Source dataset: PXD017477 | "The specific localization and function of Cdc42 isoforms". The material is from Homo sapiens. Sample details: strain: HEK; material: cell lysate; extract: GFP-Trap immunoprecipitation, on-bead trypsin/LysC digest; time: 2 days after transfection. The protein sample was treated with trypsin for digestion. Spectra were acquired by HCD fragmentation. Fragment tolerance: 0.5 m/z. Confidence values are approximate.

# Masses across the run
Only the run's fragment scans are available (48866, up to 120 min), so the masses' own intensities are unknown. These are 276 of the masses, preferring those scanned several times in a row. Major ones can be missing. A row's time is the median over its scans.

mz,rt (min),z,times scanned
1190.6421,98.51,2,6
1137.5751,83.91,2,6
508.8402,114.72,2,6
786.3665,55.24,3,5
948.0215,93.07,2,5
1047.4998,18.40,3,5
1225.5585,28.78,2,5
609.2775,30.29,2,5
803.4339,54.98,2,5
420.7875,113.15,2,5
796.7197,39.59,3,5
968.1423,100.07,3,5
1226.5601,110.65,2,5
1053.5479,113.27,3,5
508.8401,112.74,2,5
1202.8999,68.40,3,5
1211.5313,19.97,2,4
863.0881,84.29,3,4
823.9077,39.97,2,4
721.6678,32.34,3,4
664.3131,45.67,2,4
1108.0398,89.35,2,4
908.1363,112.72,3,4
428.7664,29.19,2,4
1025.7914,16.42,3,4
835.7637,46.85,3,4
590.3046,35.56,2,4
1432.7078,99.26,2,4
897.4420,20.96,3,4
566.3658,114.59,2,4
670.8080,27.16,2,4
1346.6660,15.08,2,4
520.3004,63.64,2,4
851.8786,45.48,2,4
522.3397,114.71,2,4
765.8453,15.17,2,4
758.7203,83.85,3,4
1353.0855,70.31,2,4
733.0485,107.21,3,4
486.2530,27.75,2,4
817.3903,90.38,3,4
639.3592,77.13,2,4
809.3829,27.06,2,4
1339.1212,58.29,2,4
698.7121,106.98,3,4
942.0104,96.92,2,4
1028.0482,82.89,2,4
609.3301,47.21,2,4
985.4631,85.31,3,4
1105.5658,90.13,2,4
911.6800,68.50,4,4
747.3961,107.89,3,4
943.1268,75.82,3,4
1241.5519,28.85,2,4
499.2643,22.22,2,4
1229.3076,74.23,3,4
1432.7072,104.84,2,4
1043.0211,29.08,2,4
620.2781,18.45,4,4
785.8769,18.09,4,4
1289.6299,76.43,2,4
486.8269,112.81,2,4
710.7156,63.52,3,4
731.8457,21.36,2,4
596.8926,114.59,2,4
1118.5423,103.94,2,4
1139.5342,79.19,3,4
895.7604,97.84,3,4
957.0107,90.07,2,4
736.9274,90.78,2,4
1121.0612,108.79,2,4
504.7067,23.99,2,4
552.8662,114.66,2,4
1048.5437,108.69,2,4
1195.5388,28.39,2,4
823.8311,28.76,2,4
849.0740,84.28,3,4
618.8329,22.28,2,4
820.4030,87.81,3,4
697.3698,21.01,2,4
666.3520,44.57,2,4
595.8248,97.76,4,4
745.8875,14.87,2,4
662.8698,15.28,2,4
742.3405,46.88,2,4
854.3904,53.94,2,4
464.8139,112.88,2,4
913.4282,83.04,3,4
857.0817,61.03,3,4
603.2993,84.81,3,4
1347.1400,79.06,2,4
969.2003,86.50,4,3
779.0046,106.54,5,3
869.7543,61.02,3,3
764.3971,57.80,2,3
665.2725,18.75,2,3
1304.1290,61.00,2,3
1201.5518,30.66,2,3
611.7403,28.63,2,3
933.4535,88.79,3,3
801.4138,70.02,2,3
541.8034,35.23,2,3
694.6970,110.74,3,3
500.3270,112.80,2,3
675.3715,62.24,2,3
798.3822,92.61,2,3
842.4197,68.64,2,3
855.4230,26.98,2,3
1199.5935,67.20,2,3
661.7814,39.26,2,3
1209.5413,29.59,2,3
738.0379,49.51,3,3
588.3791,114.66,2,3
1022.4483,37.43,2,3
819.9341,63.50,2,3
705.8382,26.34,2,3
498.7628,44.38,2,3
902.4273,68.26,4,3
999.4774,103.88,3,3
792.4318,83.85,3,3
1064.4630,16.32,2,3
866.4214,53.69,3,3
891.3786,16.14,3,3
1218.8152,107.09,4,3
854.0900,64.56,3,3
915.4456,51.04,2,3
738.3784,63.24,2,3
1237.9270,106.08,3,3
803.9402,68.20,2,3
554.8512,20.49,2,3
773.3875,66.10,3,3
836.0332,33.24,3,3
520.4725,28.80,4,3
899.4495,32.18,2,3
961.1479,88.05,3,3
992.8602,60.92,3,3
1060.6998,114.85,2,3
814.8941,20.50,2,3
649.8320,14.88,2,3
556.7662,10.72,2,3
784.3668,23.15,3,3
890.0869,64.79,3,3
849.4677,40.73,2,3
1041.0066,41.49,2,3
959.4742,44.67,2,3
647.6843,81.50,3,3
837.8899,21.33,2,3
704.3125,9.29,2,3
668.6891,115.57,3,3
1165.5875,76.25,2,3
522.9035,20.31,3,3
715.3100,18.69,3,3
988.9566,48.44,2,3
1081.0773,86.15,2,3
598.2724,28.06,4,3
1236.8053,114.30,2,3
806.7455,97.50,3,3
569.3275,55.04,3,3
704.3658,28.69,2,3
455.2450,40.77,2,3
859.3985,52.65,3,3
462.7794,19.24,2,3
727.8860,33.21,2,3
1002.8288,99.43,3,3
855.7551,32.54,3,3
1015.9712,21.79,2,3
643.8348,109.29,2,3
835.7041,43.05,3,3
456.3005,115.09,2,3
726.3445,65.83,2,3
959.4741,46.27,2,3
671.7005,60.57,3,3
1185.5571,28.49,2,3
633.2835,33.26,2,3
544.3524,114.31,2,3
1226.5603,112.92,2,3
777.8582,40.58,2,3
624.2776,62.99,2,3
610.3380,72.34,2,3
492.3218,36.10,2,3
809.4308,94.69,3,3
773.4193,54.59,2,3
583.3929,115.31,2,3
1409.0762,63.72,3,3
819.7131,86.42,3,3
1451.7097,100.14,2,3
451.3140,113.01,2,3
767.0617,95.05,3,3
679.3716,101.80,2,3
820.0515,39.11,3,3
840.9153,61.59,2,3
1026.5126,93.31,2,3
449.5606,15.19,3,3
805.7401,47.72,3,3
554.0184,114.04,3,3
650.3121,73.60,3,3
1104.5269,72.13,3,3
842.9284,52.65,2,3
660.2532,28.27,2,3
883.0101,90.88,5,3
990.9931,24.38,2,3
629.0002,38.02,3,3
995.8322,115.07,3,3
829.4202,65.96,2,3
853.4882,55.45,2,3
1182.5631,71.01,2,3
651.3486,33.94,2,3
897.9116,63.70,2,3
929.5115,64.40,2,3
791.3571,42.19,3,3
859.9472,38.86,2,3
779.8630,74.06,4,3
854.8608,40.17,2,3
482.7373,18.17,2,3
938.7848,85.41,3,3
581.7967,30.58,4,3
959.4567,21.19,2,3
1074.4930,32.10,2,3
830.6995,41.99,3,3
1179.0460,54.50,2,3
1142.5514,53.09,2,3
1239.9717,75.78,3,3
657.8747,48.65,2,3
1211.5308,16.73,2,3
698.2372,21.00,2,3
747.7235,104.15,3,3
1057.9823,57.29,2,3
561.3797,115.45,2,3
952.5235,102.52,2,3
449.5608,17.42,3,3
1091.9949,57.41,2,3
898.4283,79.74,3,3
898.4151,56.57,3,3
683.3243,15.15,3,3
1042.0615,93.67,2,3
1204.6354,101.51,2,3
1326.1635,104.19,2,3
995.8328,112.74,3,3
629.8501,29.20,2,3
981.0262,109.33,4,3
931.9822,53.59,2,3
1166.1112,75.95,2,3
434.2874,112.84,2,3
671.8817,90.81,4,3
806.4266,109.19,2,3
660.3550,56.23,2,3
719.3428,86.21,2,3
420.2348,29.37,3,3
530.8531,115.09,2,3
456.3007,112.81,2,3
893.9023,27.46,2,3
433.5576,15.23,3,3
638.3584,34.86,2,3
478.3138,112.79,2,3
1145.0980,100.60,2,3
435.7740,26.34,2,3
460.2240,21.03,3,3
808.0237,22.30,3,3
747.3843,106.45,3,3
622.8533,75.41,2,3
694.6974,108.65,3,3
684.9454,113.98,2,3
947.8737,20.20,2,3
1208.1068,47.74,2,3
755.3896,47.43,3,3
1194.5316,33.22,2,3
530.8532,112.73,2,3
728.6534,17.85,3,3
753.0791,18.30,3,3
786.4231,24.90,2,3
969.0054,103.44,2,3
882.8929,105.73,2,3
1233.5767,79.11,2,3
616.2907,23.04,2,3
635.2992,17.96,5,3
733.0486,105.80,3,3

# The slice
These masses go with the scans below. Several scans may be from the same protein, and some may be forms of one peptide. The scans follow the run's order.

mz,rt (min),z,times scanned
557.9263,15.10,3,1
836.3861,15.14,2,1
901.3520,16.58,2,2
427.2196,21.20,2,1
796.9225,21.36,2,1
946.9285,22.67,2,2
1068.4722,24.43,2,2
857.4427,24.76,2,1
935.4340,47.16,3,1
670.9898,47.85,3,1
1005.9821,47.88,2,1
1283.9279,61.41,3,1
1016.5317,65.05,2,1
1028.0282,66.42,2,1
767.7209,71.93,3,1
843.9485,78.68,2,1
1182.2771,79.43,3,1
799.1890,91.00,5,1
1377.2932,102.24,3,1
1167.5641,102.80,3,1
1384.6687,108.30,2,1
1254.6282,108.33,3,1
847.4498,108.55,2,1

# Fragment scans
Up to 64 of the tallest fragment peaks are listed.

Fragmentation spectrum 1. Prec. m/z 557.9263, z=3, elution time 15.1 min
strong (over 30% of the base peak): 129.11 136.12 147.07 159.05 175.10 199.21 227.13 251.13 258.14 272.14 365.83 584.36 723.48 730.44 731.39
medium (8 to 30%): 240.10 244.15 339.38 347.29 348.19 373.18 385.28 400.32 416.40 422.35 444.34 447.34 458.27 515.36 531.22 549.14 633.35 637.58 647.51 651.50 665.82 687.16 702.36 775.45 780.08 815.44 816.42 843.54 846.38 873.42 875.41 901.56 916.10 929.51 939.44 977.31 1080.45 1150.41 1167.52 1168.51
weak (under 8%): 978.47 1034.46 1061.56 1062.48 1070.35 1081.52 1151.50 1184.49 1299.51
ID: ILDYSCSQDRDTQK
Conf.: probable, 90%
Fragment matches: y1-18 129.11, immonium Y 136.12, y1 147.07, a2 199.21, b2 227.13, y2-17 258.14, y11^3 444.34, y10^2 584.36, y5 647.51, y11^2 665.82, y12^2 723.48, y13^2 780.08, y7-17 873.42, y8 977.31, y8 13C 978.47, y9 1080.45, y9 13C 1081.52, y10-17 1150.41, y10-17 13C 1151.50, y10 1167.52

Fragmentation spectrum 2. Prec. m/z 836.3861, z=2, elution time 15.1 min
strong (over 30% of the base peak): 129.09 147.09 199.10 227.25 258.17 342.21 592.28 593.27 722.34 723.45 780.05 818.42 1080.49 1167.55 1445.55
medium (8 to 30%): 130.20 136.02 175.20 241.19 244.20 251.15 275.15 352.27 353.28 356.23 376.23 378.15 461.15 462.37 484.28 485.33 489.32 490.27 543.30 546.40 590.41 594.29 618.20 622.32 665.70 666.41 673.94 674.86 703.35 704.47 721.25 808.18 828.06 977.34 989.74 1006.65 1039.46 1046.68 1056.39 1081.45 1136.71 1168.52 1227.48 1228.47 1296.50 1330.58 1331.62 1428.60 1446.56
The same neutral mass as scan 1, at another charge and at about the same time. Recurring here: that scan's b2, y1, y8, y9, y10, y11^2, y12^2 and y13^2.
ID: ILDYSCSQDRDTQK
Conf.: probable, 90%
Fragment matches: y1-18 129.09, immonium Y 136.02, y1 147.09, a2 199.10, b2 227.25, y2-17 258.17, y2 275.15, b3 342.21, y3 376.23, y8^2 489.32, b5 592.28, y11^2 665.70, y12^2 723.45, y13^2 780.05, y8 977.34, y9 1080.49, y9 13C 1081.45, y10 1167.55, y10 13C 1168.52, b11 1296.50, y11 1330.58, y11 13C 1331.62, y12-17 1428.60, y12 1445.55, y12 13C 1446.56

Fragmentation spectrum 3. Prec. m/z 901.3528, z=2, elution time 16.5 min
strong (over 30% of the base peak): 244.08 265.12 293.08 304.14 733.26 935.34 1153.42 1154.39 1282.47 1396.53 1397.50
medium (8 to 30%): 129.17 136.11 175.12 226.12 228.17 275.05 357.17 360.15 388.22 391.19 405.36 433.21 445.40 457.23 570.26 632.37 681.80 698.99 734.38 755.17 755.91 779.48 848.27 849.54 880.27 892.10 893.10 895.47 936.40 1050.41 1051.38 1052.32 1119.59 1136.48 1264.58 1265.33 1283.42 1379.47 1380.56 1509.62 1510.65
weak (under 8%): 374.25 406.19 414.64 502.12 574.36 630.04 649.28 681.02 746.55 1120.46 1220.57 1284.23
ID: EYINECDSDYHEER
Conf.: probable, 90%
Fragment matches: immonium Y 136.11, y1 175.12, a2 265.12, b2-18 275.05, b2 293.08, y2 304.14, b3-18 388.22, b3 406.19, y3 433.21, b4-18 502.12, y4 570.26, b5-17 632.37, b5 649.28, y11^2 698.99, y5 733.26, y12-18^2 746.55, y6 848.27, y7 935.34, y7 13C 936.40, y8 1050.41, y9-17 1136.48, y9 1153.42, y9 13C 1154.39, y10 1282.47, y10 13C 1283.42, y11-17 1379.47, y11-17 13C 1380.56, y11 1396.53, y11 13C 1397.50, y12 1509.62

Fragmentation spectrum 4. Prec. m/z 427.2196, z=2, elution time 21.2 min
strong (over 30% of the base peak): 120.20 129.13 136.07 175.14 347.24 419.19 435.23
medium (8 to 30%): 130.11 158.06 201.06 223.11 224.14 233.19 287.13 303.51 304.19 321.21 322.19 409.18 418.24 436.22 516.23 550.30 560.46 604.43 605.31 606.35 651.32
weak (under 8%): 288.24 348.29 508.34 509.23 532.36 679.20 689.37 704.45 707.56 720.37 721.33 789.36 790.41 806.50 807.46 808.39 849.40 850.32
ID: unidentified

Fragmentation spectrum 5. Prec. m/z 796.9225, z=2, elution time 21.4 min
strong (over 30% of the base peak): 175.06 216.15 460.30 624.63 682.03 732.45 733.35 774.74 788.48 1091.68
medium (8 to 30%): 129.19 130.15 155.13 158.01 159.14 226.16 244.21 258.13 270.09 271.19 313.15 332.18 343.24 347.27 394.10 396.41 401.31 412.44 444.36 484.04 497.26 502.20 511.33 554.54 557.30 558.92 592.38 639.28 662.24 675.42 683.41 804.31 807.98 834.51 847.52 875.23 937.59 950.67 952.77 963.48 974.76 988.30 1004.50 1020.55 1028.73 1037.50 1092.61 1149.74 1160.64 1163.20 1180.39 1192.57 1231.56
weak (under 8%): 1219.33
ID: TEDRKEYNIGVLR
Conf.: confident, 98%
Fragment matches: y1-17 158.01, y1 175.06, y4 444.36, b4 502.20, y5 557.30, y10^2 624.63, y11^2 682.03, y7 834.51, y8 963.48, y9 1091.68, y9 13C 1092.61

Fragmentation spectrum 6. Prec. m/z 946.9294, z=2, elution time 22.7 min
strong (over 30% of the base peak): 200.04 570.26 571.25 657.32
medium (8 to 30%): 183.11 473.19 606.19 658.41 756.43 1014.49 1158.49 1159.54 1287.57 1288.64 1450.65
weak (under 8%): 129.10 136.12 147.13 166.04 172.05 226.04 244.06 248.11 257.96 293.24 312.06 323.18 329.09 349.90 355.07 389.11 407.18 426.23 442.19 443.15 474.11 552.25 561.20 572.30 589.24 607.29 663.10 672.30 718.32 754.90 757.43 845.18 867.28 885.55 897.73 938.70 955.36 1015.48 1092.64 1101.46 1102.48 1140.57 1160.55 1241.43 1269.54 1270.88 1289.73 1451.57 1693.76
ID: AQENYEGSEEVSPPQTK
Conf.: confident, 99%
Fragment matches: y1-18 129.10, immonium Y 136.12, y1 147.13, a2 172.05, b2-17 183.11, b2 200.04, y2 248.11, b3-17 312.06, b3 329.09, b4-17 426.23, b4 443.15, y4 473.19, y4 13C 474.11, y5-18 552.25, y5 570.26, y5 13C 571.25, b5-17 589.24, b5 606.19, b5 13C 607.29, y6 657.32, y6 13C 658.41, b6-17 718.32, y7 756.43, y7 13C 757.43, y8 885.55, y9 1014.49, y9 13C 1015.48, y10 1101.46, y11-18 1140.57, y11 1158.49, y11 13C 1159.54, y12-18 1269.54, y12 1287.57, y12 13C 1288.64, y13 1450.65, y13 13C 1451.57, y15 1693.76

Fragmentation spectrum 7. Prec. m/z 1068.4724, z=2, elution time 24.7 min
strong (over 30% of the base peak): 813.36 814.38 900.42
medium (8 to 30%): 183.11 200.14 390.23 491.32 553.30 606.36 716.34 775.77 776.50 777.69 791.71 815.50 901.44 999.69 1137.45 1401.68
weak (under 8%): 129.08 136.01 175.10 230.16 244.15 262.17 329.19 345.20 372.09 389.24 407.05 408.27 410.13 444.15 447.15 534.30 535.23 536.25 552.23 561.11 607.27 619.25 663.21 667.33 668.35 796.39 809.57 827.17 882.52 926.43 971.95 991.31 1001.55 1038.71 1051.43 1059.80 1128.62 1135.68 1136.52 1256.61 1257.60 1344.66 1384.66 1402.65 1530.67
Against scan 6, the neutral mass is about 243.09 Da heavier. Shared peaks include scan 6's b2, b3 and b5. Moved by the same mass: that scan's y1 to 390.23 (y3 here), y2 to 491.32 (y4 here), y4 to 716.34 (y6 here), y5 to 813.36 (y7 here), y6 to 900.42 (y8 here).
ID: AQENYEGSEEVSPPQTKDQ
Conf.: confident, 99%
Fragment matches: y1-18 129.08, immonium Y 136.01, b2-17 183.11, b2 200.14, y2-18 244.15, y2 262.17, b3 329.19, y3 390.23, y4 491.32, b5 606.36, b5 13C 607.27, y5 619.25, y6 716.34, y7-17 796.39, y7 813.36, y7 13C 814.38, y8-18 882.52, y8 900.42, y8 13C 901.44, b9-17 991.31, y9 999.69, y10 1128.62, b10 1137.45, y11 1257.60, y12 1344.66, y13-17 1384.66, y13 1401.68, y14 1530.67

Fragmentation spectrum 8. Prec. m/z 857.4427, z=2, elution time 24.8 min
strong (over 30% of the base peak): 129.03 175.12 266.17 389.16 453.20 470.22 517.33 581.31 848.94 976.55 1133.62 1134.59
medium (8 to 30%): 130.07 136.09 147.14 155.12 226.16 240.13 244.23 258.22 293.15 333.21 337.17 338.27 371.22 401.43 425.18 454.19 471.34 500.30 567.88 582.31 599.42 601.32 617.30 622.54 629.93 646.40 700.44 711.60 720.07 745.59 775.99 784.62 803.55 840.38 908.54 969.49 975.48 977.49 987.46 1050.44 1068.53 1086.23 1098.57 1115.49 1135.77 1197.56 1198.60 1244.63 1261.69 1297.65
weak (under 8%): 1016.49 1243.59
ID: DSLHQPQYVEKLEK
Conf.: confident, 99%
Fragment matches: y1-18 129.03, immonium Y 136.09, y1 147.14, a2 175.12, y3-18 371.22, y3 389.16, a4 425.18, b4 453.20, b4 13C 454.19, y4-17 500.30, y4 517.33, b5 581.31, b5 13C 582.31, b10^2 599.42, y5 646.40, y6 745.59, y7 908.54, b8 969.49, b9-18 1050.44, b9 1068.53, y9 1133.62, y9 13C 1134.59, b10 1197.56, b10 13C 1198.60, y10-18 1243.59, y10-17 1244.63, y10 1261.69, a11 1297.65

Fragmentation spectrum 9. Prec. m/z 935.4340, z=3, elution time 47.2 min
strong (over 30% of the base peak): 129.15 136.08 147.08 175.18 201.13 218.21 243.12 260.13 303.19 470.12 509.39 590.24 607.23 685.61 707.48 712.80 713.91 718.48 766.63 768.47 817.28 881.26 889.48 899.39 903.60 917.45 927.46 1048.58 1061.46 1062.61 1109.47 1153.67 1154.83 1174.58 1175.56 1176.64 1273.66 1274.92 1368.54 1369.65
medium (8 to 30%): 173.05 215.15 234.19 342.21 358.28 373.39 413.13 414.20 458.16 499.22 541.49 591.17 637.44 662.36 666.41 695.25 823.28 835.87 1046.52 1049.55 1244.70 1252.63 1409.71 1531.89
ID: TVQHQDCSPLSGDYVIEDVQGDDKR
Conf.: probable, 90%
Fragment matches: immonium Y 136.08, a2 173.05, y1 175.18, b2 201.13, y2 303.19, y5 590.24, y11^2 637.44, b14^2 766.63, y7 817.28, b8 899.39, y19^2 1048.58, y9 1061.46, y9 13C 1062.61, b10 1109.47, y10 1174.58, y10 13C 1175.56, y11 1273.66, b13 1368.54, b13 13C 1369.65

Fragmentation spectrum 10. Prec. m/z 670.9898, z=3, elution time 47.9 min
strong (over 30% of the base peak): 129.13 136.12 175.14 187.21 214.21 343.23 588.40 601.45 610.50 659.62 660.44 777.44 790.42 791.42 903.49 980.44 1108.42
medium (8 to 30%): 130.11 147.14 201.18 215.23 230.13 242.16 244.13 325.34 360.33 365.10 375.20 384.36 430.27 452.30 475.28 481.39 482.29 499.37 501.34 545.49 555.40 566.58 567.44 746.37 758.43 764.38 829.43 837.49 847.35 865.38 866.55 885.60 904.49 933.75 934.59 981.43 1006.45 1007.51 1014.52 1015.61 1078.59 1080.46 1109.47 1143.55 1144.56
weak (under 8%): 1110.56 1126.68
ID: EGRGNYSTDQLCVLDNVK
Conf.: probable, 90%
Fragment matches: y1-18 129.13, immonium Y 136.12, y1 147.14, b2 187.21, b3 343.23, y3 360.33, y8^2 452.30, y4 475.28, y5 588.40, b7-18 746.37, b7 764.38, y7 790.42, y7 13C 791.42, b8-18 847.35, b8 865.38, y8 903.49, y8 13C 904.49, b9 980.44, b9 13C 981.43, y9-17 1014.52, b10 1108.42, b10 13C 1109.47

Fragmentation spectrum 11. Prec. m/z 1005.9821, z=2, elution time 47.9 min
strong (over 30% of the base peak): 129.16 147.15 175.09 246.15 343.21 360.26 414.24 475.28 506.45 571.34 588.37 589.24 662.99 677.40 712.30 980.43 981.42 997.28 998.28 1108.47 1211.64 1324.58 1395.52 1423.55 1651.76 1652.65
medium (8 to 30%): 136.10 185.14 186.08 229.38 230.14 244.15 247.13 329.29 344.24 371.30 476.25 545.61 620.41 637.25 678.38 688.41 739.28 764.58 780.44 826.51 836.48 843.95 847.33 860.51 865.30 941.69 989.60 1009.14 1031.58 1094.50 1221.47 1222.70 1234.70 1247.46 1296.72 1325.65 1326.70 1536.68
The same neutral mass as scan 10, in a different charge state and at about the same time. Recurring here: scan 10's b3, b8, b9, b10, y1, y3, y4 and y5.
ID: EGRGNYSTDQLCVLDNVK
Conf.: probable, 90%
Fragment matches: y1-18 129.16, immonium Y 136.10, y1 147.15, y2 246.15, b3 343.21, y3 360.26, y4 475.28, y5-17 571.34, y5 588.37, y5 13C 589.24, b12^2 662.99, b6 677.40, b13^2 712.30, b8-18 847.33, b8 865.30, y17^2 941.69, b9 980.43, b9 13C 981.42, prec-18^2 997.28, y9 1031.58, b10 1108.47, b11 1221.47, b12 1324.58, b12 13C 1325.65, b13 1423.55, b14 1536.68, b15 1651.76, b15 13C 1652.65

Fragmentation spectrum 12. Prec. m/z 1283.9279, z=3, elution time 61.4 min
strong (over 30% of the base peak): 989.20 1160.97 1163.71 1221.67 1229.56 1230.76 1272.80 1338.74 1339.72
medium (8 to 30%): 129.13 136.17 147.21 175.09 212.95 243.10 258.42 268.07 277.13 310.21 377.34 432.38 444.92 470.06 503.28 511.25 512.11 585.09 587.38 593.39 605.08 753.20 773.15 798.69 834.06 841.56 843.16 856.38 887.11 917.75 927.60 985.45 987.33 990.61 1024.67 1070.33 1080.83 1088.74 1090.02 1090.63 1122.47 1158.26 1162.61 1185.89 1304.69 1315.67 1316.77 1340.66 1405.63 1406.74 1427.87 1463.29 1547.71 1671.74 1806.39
ID: FKRPQFSPTGDCQAEAAAAANGTGGEEDDGPAAELLEK isolated at M+1
Conf.: possible, 45%
Also possible: FKRPQFSPTGDCQAEAAAAAN[+0.9840]GTGGEEDDGPAAELLEK, unlikely, 15%
The 1 Da shift has two readings: isotope or deamidation.
Fragment matches under the best match: y1-18 129.13, y1 147.21, b3 432.38, b4-18 511.25, y9 927.60, b19^2 989.20, b20^2 1024.67, b23^2 1160.97

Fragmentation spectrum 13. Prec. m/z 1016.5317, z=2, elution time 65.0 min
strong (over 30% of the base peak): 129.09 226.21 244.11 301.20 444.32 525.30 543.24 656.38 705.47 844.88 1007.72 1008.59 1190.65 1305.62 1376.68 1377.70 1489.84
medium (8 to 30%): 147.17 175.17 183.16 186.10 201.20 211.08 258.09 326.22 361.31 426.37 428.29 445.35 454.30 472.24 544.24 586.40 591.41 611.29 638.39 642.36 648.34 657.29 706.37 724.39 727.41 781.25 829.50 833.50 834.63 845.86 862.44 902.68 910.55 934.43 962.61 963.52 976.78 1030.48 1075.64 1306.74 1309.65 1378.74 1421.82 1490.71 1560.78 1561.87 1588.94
ID: EVDKALADDLEKNFPSLK
Conf.: confident, 99%
Fragment matches: y1-18 129.09, y1 147.17, a2 201.20, b2-18 211.08, b3-18 326.22, y4-18 426.37, y4 444.32, y4 13C 445.35, b4-18 454.30, b4 472.24, b5-18 525.30, b5 543.24, b5 13C 544.24, y5 591.41, b6-18 638.39, b6 656.38, b6 13C 657.29, y6 705.47, y6 13C 706.37, b7 727.41, y7 833.50, y7 13C 834.63, y15^2 844.88, y16^2 902.68, y8 962.61, prec-18^2 1007.72, y9 1075.64, y10 1190.65, y11 1305.62, y11 13C 1306.74, b12-18 1309.65, y12 1376.68, y12 13C 1377.70, y13 1489.84, y13 13C 1490.71, y14 1560.78, y14 13C 1561.87, b14 1588.94

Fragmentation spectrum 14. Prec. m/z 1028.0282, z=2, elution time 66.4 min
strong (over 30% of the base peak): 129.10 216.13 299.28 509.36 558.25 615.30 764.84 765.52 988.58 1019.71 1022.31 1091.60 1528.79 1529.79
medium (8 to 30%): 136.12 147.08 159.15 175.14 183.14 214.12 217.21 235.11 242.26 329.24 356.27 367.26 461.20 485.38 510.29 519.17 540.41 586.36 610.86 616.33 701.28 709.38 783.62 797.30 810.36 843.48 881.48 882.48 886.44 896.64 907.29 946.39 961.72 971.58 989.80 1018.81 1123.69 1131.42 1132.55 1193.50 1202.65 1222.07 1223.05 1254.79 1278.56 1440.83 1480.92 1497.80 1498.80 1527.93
ID: QIGIDPPRGVLMYGPPGCGK
Conf.: probable, 90%
Fragment matches: y1-18 129.10, immonium Y 136.12, y1 147.08, a2 214.12, b2 242.26, b3 299.28, y5 461.20, b5-18 509.36, y6 558.25, y7 615.30, y7 13C 616.33, y15^2 764.84, y10 1022.31, b13 1440.83, b14 1497.80, b14 13C 1498.80, y15 1528.79, y15 13C 1529.79

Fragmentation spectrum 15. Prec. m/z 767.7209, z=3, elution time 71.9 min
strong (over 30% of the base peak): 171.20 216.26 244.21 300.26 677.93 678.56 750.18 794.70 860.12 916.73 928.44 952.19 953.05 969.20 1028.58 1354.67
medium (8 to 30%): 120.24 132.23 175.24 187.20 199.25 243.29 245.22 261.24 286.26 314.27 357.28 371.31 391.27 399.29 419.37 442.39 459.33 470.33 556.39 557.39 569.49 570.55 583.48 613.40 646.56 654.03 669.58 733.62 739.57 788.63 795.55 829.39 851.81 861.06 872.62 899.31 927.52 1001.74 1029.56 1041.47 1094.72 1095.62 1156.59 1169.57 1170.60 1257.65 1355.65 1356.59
ID: LGEVALLQGNHQIVEMCYQR
Conf.: probable, 90%
Fragment matches: b2 171.20, y1 175.24, y2-17 286.26, b3 300.26, a4 371.31, b4 399.29, b5 470.33, b6 583.48, y10^2 654.03, b13-18^2 or b7-18 678.56, y12^2 739.57, y6 829.39, y14^2 860.12, y15^2 916.73, y7 928.44, y16^2 952.19, y17^2 1001.74, y8 1041.47, y19^2 1094.72, y9 1169.57, y9 13C 1170.60

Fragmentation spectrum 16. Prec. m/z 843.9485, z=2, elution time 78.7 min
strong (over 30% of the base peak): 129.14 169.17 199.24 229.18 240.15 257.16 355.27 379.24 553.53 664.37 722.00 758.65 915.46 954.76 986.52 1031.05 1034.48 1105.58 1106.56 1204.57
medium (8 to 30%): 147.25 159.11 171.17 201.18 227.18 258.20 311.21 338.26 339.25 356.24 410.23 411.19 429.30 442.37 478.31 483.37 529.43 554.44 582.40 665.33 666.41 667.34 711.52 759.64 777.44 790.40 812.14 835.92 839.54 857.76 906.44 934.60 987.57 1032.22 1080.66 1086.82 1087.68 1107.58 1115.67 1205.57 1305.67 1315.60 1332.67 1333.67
ID: LIQQVAQEIWVCEK
Conf.: probable, 90%
Fragment matches: y1-18 129.14, y1 147.25, immonium W 159.11, a2 199.24, b2 227.18, b3-17 338.26, b3 355.27, y3 379.24, y4 478.31, b4 483.37, y9^2 553.53, b5 582.40, y5 664.37, y5 13C 665.33, y6 777.44, y7 906.44, y8 1034.48, y9 1105.58, y9 13C 1106.56, y10 1204.57, y10 13C 1205.57, y11 1332.67, y11 13C 1333.67

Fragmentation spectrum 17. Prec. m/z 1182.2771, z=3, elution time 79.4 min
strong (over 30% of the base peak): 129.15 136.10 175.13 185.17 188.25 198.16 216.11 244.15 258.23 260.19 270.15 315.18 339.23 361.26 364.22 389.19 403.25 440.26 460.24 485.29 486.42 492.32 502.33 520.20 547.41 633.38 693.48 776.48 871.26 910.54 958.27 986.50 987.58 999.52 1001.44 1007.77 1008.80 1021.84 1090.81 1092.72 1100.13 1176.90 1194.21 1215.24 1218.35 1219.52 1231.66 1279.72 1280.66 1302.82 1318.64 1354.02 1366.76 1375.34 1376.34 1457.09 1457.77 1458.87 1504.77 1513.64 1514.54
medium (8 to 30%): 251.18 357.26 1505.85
ID: VGLSYIYNTVQQHKPEQGSLANMPNLDSVTLK
Conf.: confident, 99%
Fragment matches: a2 or y1-18 129.15, immonium Y 136.10, y2 260.19, b3 270.15, b4-18 339.23, b4 357.26, y3 361.26, y4 460.24, b5 520.20, y5 547.41, b6 633.38, b8 910.54, y9 986.50, y9 13C 987.58, y19^2 or b18^2 1021.84, y22^2 1218.35, y11 1231.66, y24^2 1318.64, b12 1366.76, y25^2 1375.34, y26^2 1457.09, y27^2 1513.64

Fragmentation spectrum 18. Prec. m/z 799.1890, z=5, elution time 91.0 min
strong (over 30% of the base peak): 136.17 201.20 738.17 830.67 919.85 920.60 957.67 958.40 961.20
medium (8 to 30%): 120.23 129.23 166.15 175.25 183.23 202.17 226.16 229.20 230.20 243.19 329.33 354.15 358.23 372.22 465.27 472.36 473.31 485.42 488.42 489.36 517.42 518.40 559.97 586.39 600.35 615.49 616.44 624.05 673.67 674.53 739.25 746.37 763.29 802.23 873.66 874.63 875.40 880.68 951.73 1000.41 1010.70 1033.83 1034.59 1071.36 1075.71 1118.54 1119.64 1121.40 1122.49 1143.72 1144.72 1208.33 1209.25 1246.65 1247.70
ID: DIENQYETQITQIEHEVSSSGQEVQSSAKEVTQLR isolated at M+1
Conf.: likely, 65%
Also possible: DIENQYETQITQIEHEVSSSGQEVQ[Deamidated]SSAKEVTQLR, unlikely, 5%; DIENQYETQITQIEHEVSSSGQ[Deamidated]EVQSSAKEVTQLR, unlikely, 5%
Fragment matches under the best match: immonium Y 136.17, y1 175.25, a2 201.20, b2 229.20, b3 358.23, b4 472.36, y4 517.42, y10^2 559.97, b5 600.35, y11^2 624.05, y12^2 673.67, y13^2 738.17, b6-17 746.37, b6 763.29, y14^2 802.23, y15^2 830.67, y7 873.66, y25^3 919.85, y26^3 957.67, y18^2 961.20, y27^3 1000.41, y19^2 1010.70, y10 1118.54, y10 13C 1119.64, b9 1121.40, y21^2 1143.72, y22^2 1208.33, y11 1246.65, y11 13C 1247.70

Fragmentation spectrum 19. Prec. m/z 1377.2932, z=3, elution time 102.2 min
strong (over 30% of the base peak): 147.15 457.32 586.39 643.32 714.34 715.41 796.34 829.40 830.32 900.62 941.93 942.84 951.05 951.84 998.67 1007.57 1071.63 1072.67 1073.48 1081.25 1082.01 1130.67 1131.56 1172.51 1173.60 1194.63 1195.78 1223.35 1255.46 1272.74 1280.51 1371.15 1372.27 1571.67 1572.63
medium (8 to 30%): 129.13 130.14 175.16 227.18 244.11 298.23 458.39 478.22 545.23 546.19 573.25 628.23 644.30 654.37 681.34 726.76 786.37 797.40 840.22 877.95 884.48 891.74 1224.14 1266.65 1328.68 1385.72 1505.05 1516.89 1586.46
ID: DQGSRHDSEQDNSDNNTIFVQGLGENVTIESVADYFK isolated at M+1
Conf.: probable, 85%
Fragment matches: y1-18 129.13, y1 147.15, b2 244.11, y3 457.32, y3 13C 458.39, b11^2 628.23, y5 643.32, y5 13C 644.30, b6 681.34, b14^2 or y14^2 786.37, b7 796.34, b7 13C 797.40, y7 829.40, b16^2 900.62, b17^2 951.05, b18^2 1007.57, y9 1071.63, b19^2 1081.25, b20^2 1130.67, y10 1172.51, y10 13C 1173.60, b21^2 1194.63, b11 1255.46, prec-18^3 1371.15, y12 1385.72, b14 or y14 1571.67, b29^2 1586.46

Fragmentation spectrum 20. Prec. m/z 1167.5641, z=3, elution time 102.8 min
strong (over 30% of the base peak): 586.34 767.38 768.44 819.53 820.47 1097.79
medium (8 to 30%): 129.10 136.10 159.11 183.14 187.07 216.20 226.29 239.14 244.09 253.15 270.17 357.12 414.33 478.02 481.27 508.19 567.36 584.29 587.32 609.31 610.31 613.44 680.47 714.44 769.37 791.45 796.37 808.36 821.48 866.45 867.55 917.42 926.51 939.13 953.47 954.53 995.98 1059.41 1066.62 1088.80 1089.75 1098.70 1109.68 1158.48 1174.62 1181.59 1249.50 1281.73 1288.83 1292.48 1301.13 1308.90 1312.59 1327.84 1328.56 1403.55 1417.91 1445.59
ID: IRPEIPIPEELDDDEDVEDVDLSVPGSCYLK isolated at M+1
Conf.: probable, 90%
Fragment matches: y1-18 129.10, immonium Y 136.10, b2-17 253.15, b2 270.17, b5 609.31, b5 13C 610.31, y5 613.44, y7 767.38, y7 13C 768.44, b7 819.53, b7 13C 820.47, y8 866.45, y8 13C 867.55, b16^2 939.13, y9 953.47, y10 1066.62, b10 1174.62, y11 1181.59, y23^2 1292.48

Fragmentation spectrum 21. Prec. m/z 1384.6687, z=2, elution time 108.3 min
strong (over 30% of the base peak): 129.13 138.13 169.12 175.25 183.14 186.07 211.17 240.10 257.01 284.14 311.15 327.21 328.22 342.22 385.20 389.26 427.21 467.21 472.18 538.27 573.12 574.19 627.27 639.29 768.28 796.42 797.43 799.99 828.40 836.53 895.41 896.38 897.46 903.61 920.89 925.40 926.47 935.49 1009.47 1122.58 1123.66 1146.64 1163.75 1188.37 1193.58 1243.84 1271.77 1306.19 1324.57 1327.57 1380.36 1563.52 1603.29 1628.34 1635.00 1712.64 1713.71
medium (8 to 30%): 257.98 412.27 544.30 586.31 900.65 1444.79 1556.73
ID: TNQQTAGLEIMEQMALLQETAYER
Conf.: confident, 99%
Fragment matches: y3 467.21, b4 472.18, y4 538.27, b5 573.12, b6-17 627.27, y5 639.29, y6 768.28, b8-18 796.42, y7 896.38, b9-18 925.40, y8 1009.47, y9 1122.58, y9 13C 1123.66, y10 1193.58, y11 1324.57, b13 1444.79, y14 1712.64, y14 13C 1713.71

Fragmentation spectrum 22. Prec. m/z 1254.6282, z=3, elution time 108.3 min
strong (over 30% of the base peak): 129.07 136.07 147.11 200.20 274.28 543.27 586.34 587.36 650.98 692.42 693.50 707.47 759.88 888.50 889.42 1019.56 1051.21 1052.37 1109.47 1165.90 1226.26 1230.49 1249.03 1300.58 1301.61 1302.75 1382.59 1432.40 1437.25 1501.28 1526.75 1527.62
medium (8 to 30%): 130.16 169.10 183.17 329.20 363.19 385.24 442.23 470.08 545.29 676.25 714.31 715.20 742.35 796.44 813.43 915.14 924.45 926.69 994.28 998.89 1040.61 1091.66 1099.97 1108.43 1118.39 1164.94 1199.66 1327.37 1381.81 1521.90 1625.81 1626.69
ID: MLQEDELRDAVLLVFANKQDMPNAMPVSELTDK isolated at M+1
Conf.: probable, 90%
Fragment matches: y1-18 129.07, y1 147.11, y3 363.19, b11^2 650.98, y6 692.42, b12^2 707.47, b14^2 813.43, y8 888.50, y8 13C 889.42, b24^3 915.14, y9 1019.56, y20^2 1118.39, b20^2 1164.94, b21^2 1230.49, b11 1300.58, y12 1301.61, y12 13C 1302.75, b23-18^2 1327.37, b25^2 1437.25, b13 1526.75, b13 13C 1527.62, b14 1625.81, b14 13C 1626.69

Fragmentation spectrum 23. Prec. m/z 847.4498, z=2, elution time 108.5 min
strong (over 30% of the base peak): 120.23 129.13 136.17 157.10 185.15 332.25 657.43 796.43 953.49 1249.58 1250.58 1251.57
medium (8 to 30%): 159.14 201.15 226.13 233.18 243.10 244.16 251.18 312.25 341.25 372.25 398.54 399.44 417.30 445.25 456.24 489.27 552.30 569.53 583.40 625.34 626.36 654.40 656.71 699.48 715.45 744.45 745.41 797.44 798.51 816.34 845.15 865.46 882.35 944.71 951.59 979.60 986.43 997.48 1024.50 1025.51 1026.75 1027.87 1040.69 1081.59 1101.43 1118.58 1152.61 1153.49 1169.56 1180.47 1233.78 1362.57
ID: AIFLPQAWLAYMNR
Conf.: confident, 99%
Fragment matches: immonium F 120.23, immonium Y 136.17, a2 or y1-18 157.10, immonium W 159.14, b2 185.15, b3 332.25, a4 417.30, b4 445.25, y4 583.40, y10^2 625.34, y5 654.40, y7 953.49, y8 1024.50, y8 13C 1025.51, b9 1040.69, y9 1152.61, y10 1249.58, y10 13C 1250.58

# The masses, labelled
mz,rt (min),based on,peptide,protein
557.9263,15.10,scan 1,ILDYSCSQDRDTQK,USP9X
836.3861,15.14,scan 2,ILDYSCSQDRDTQK,USP9X
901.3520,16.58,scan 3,EYINECDSDYHEER,USP9X
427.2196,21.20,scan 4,unknown,-
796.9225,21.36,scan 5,TEDRKEYNIGVLR,USP9X (or a close relative)
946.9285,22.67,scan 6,AQENYEGSEEVSPPQTK,USP9X
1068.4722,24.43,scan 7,AQENYEGSEEVSPPQTKDQ,USP9X
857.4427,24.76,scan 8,DSLHQPQYVEKLEK,USP9X (or a close relative)
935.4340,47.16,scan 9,TVQHQDCSPLSGDYVIEDVQGDDKR,METTL13
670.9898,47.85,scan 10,EGRGNYSTDQLCVLDNVK,HEATR3
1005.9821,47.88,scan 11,EGRGNYSTDQLCVLDNVK,HEATR3
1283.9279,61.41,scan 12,FKRPQFSPTGDCQAEAAAAANGTGGEEDDGPAAELLEK isolated at M+1 (only a guess),"HEATR3, if the peptide is right"
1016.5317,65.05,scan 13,EVDKALADDLEKNFPSLK,SAAL1
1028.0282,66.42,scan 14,QIGIDPPRGVLMYGPPGCGK,PSMC4
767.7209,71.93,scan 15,LGEVALLQGNHQIVEMCYQR,COPA
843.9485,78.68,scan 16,LIQQVAQEIWVCEK,ABCF2
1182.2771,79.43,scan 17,VGLSYIYNTVQQHKPEQGSLANMPNLDSVTLK,COG6
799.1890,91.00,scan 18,DIENQYETQITQIEHEVSSSGQEVQSSAKEVTQLR isolated at M+1 (uncertain),"KRT9 (or a close relative), a contaminant, if the peptide is right"
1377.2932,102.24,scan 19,DQGSRHDSEQDNSDNNTIFVQGLGENVTIESVADYFK isolated at M+1,FUS
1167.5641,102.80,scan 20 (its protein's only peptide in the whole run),IRPEIPIPEELDDDEDVEDVDLSVPGSCYLK isolated at M+1,FOCAD (rests on one peptide)
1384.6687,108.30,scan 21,TNQQTAGLEIMEQMALLQETAYER,COG6
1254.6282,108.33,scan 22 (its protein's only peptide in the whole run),MLQEDELRDAVLLVFANKQDMPNAMPVSELTDK isolated at M+1,ARF5 (rests on one peptide)
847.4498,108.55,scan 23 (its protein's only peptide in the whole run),AIFLPQAWLAYMNR,FOCAD (rests on one peptide)

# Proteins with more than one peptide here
- Scans 1, 2, 3, 5, 6, 7 and 8: 6 peptides of Ubiquitin carboxyl-terminal hydrolase 9X (USP9X, Q93008). These scans cover residues 402-415, 535-548, 859-872, 1633-1645 and 2536-2554 of its 2554 residues. 2 of the peptides could also come from a close relative.
- Scans 17 and 21: 2 peptides of Conserved oligomeric Golgi complex subunit 6 (COG6, Q9Y2V7). These scans cover residues 202-225 and 548-579 of its 657 residues.
- Scans 20 and 23: 2 peptides of Focadhesin (FOCAD, Q5VW36). These scans cover residues 731-761 and 886-899 of its 1801 residues.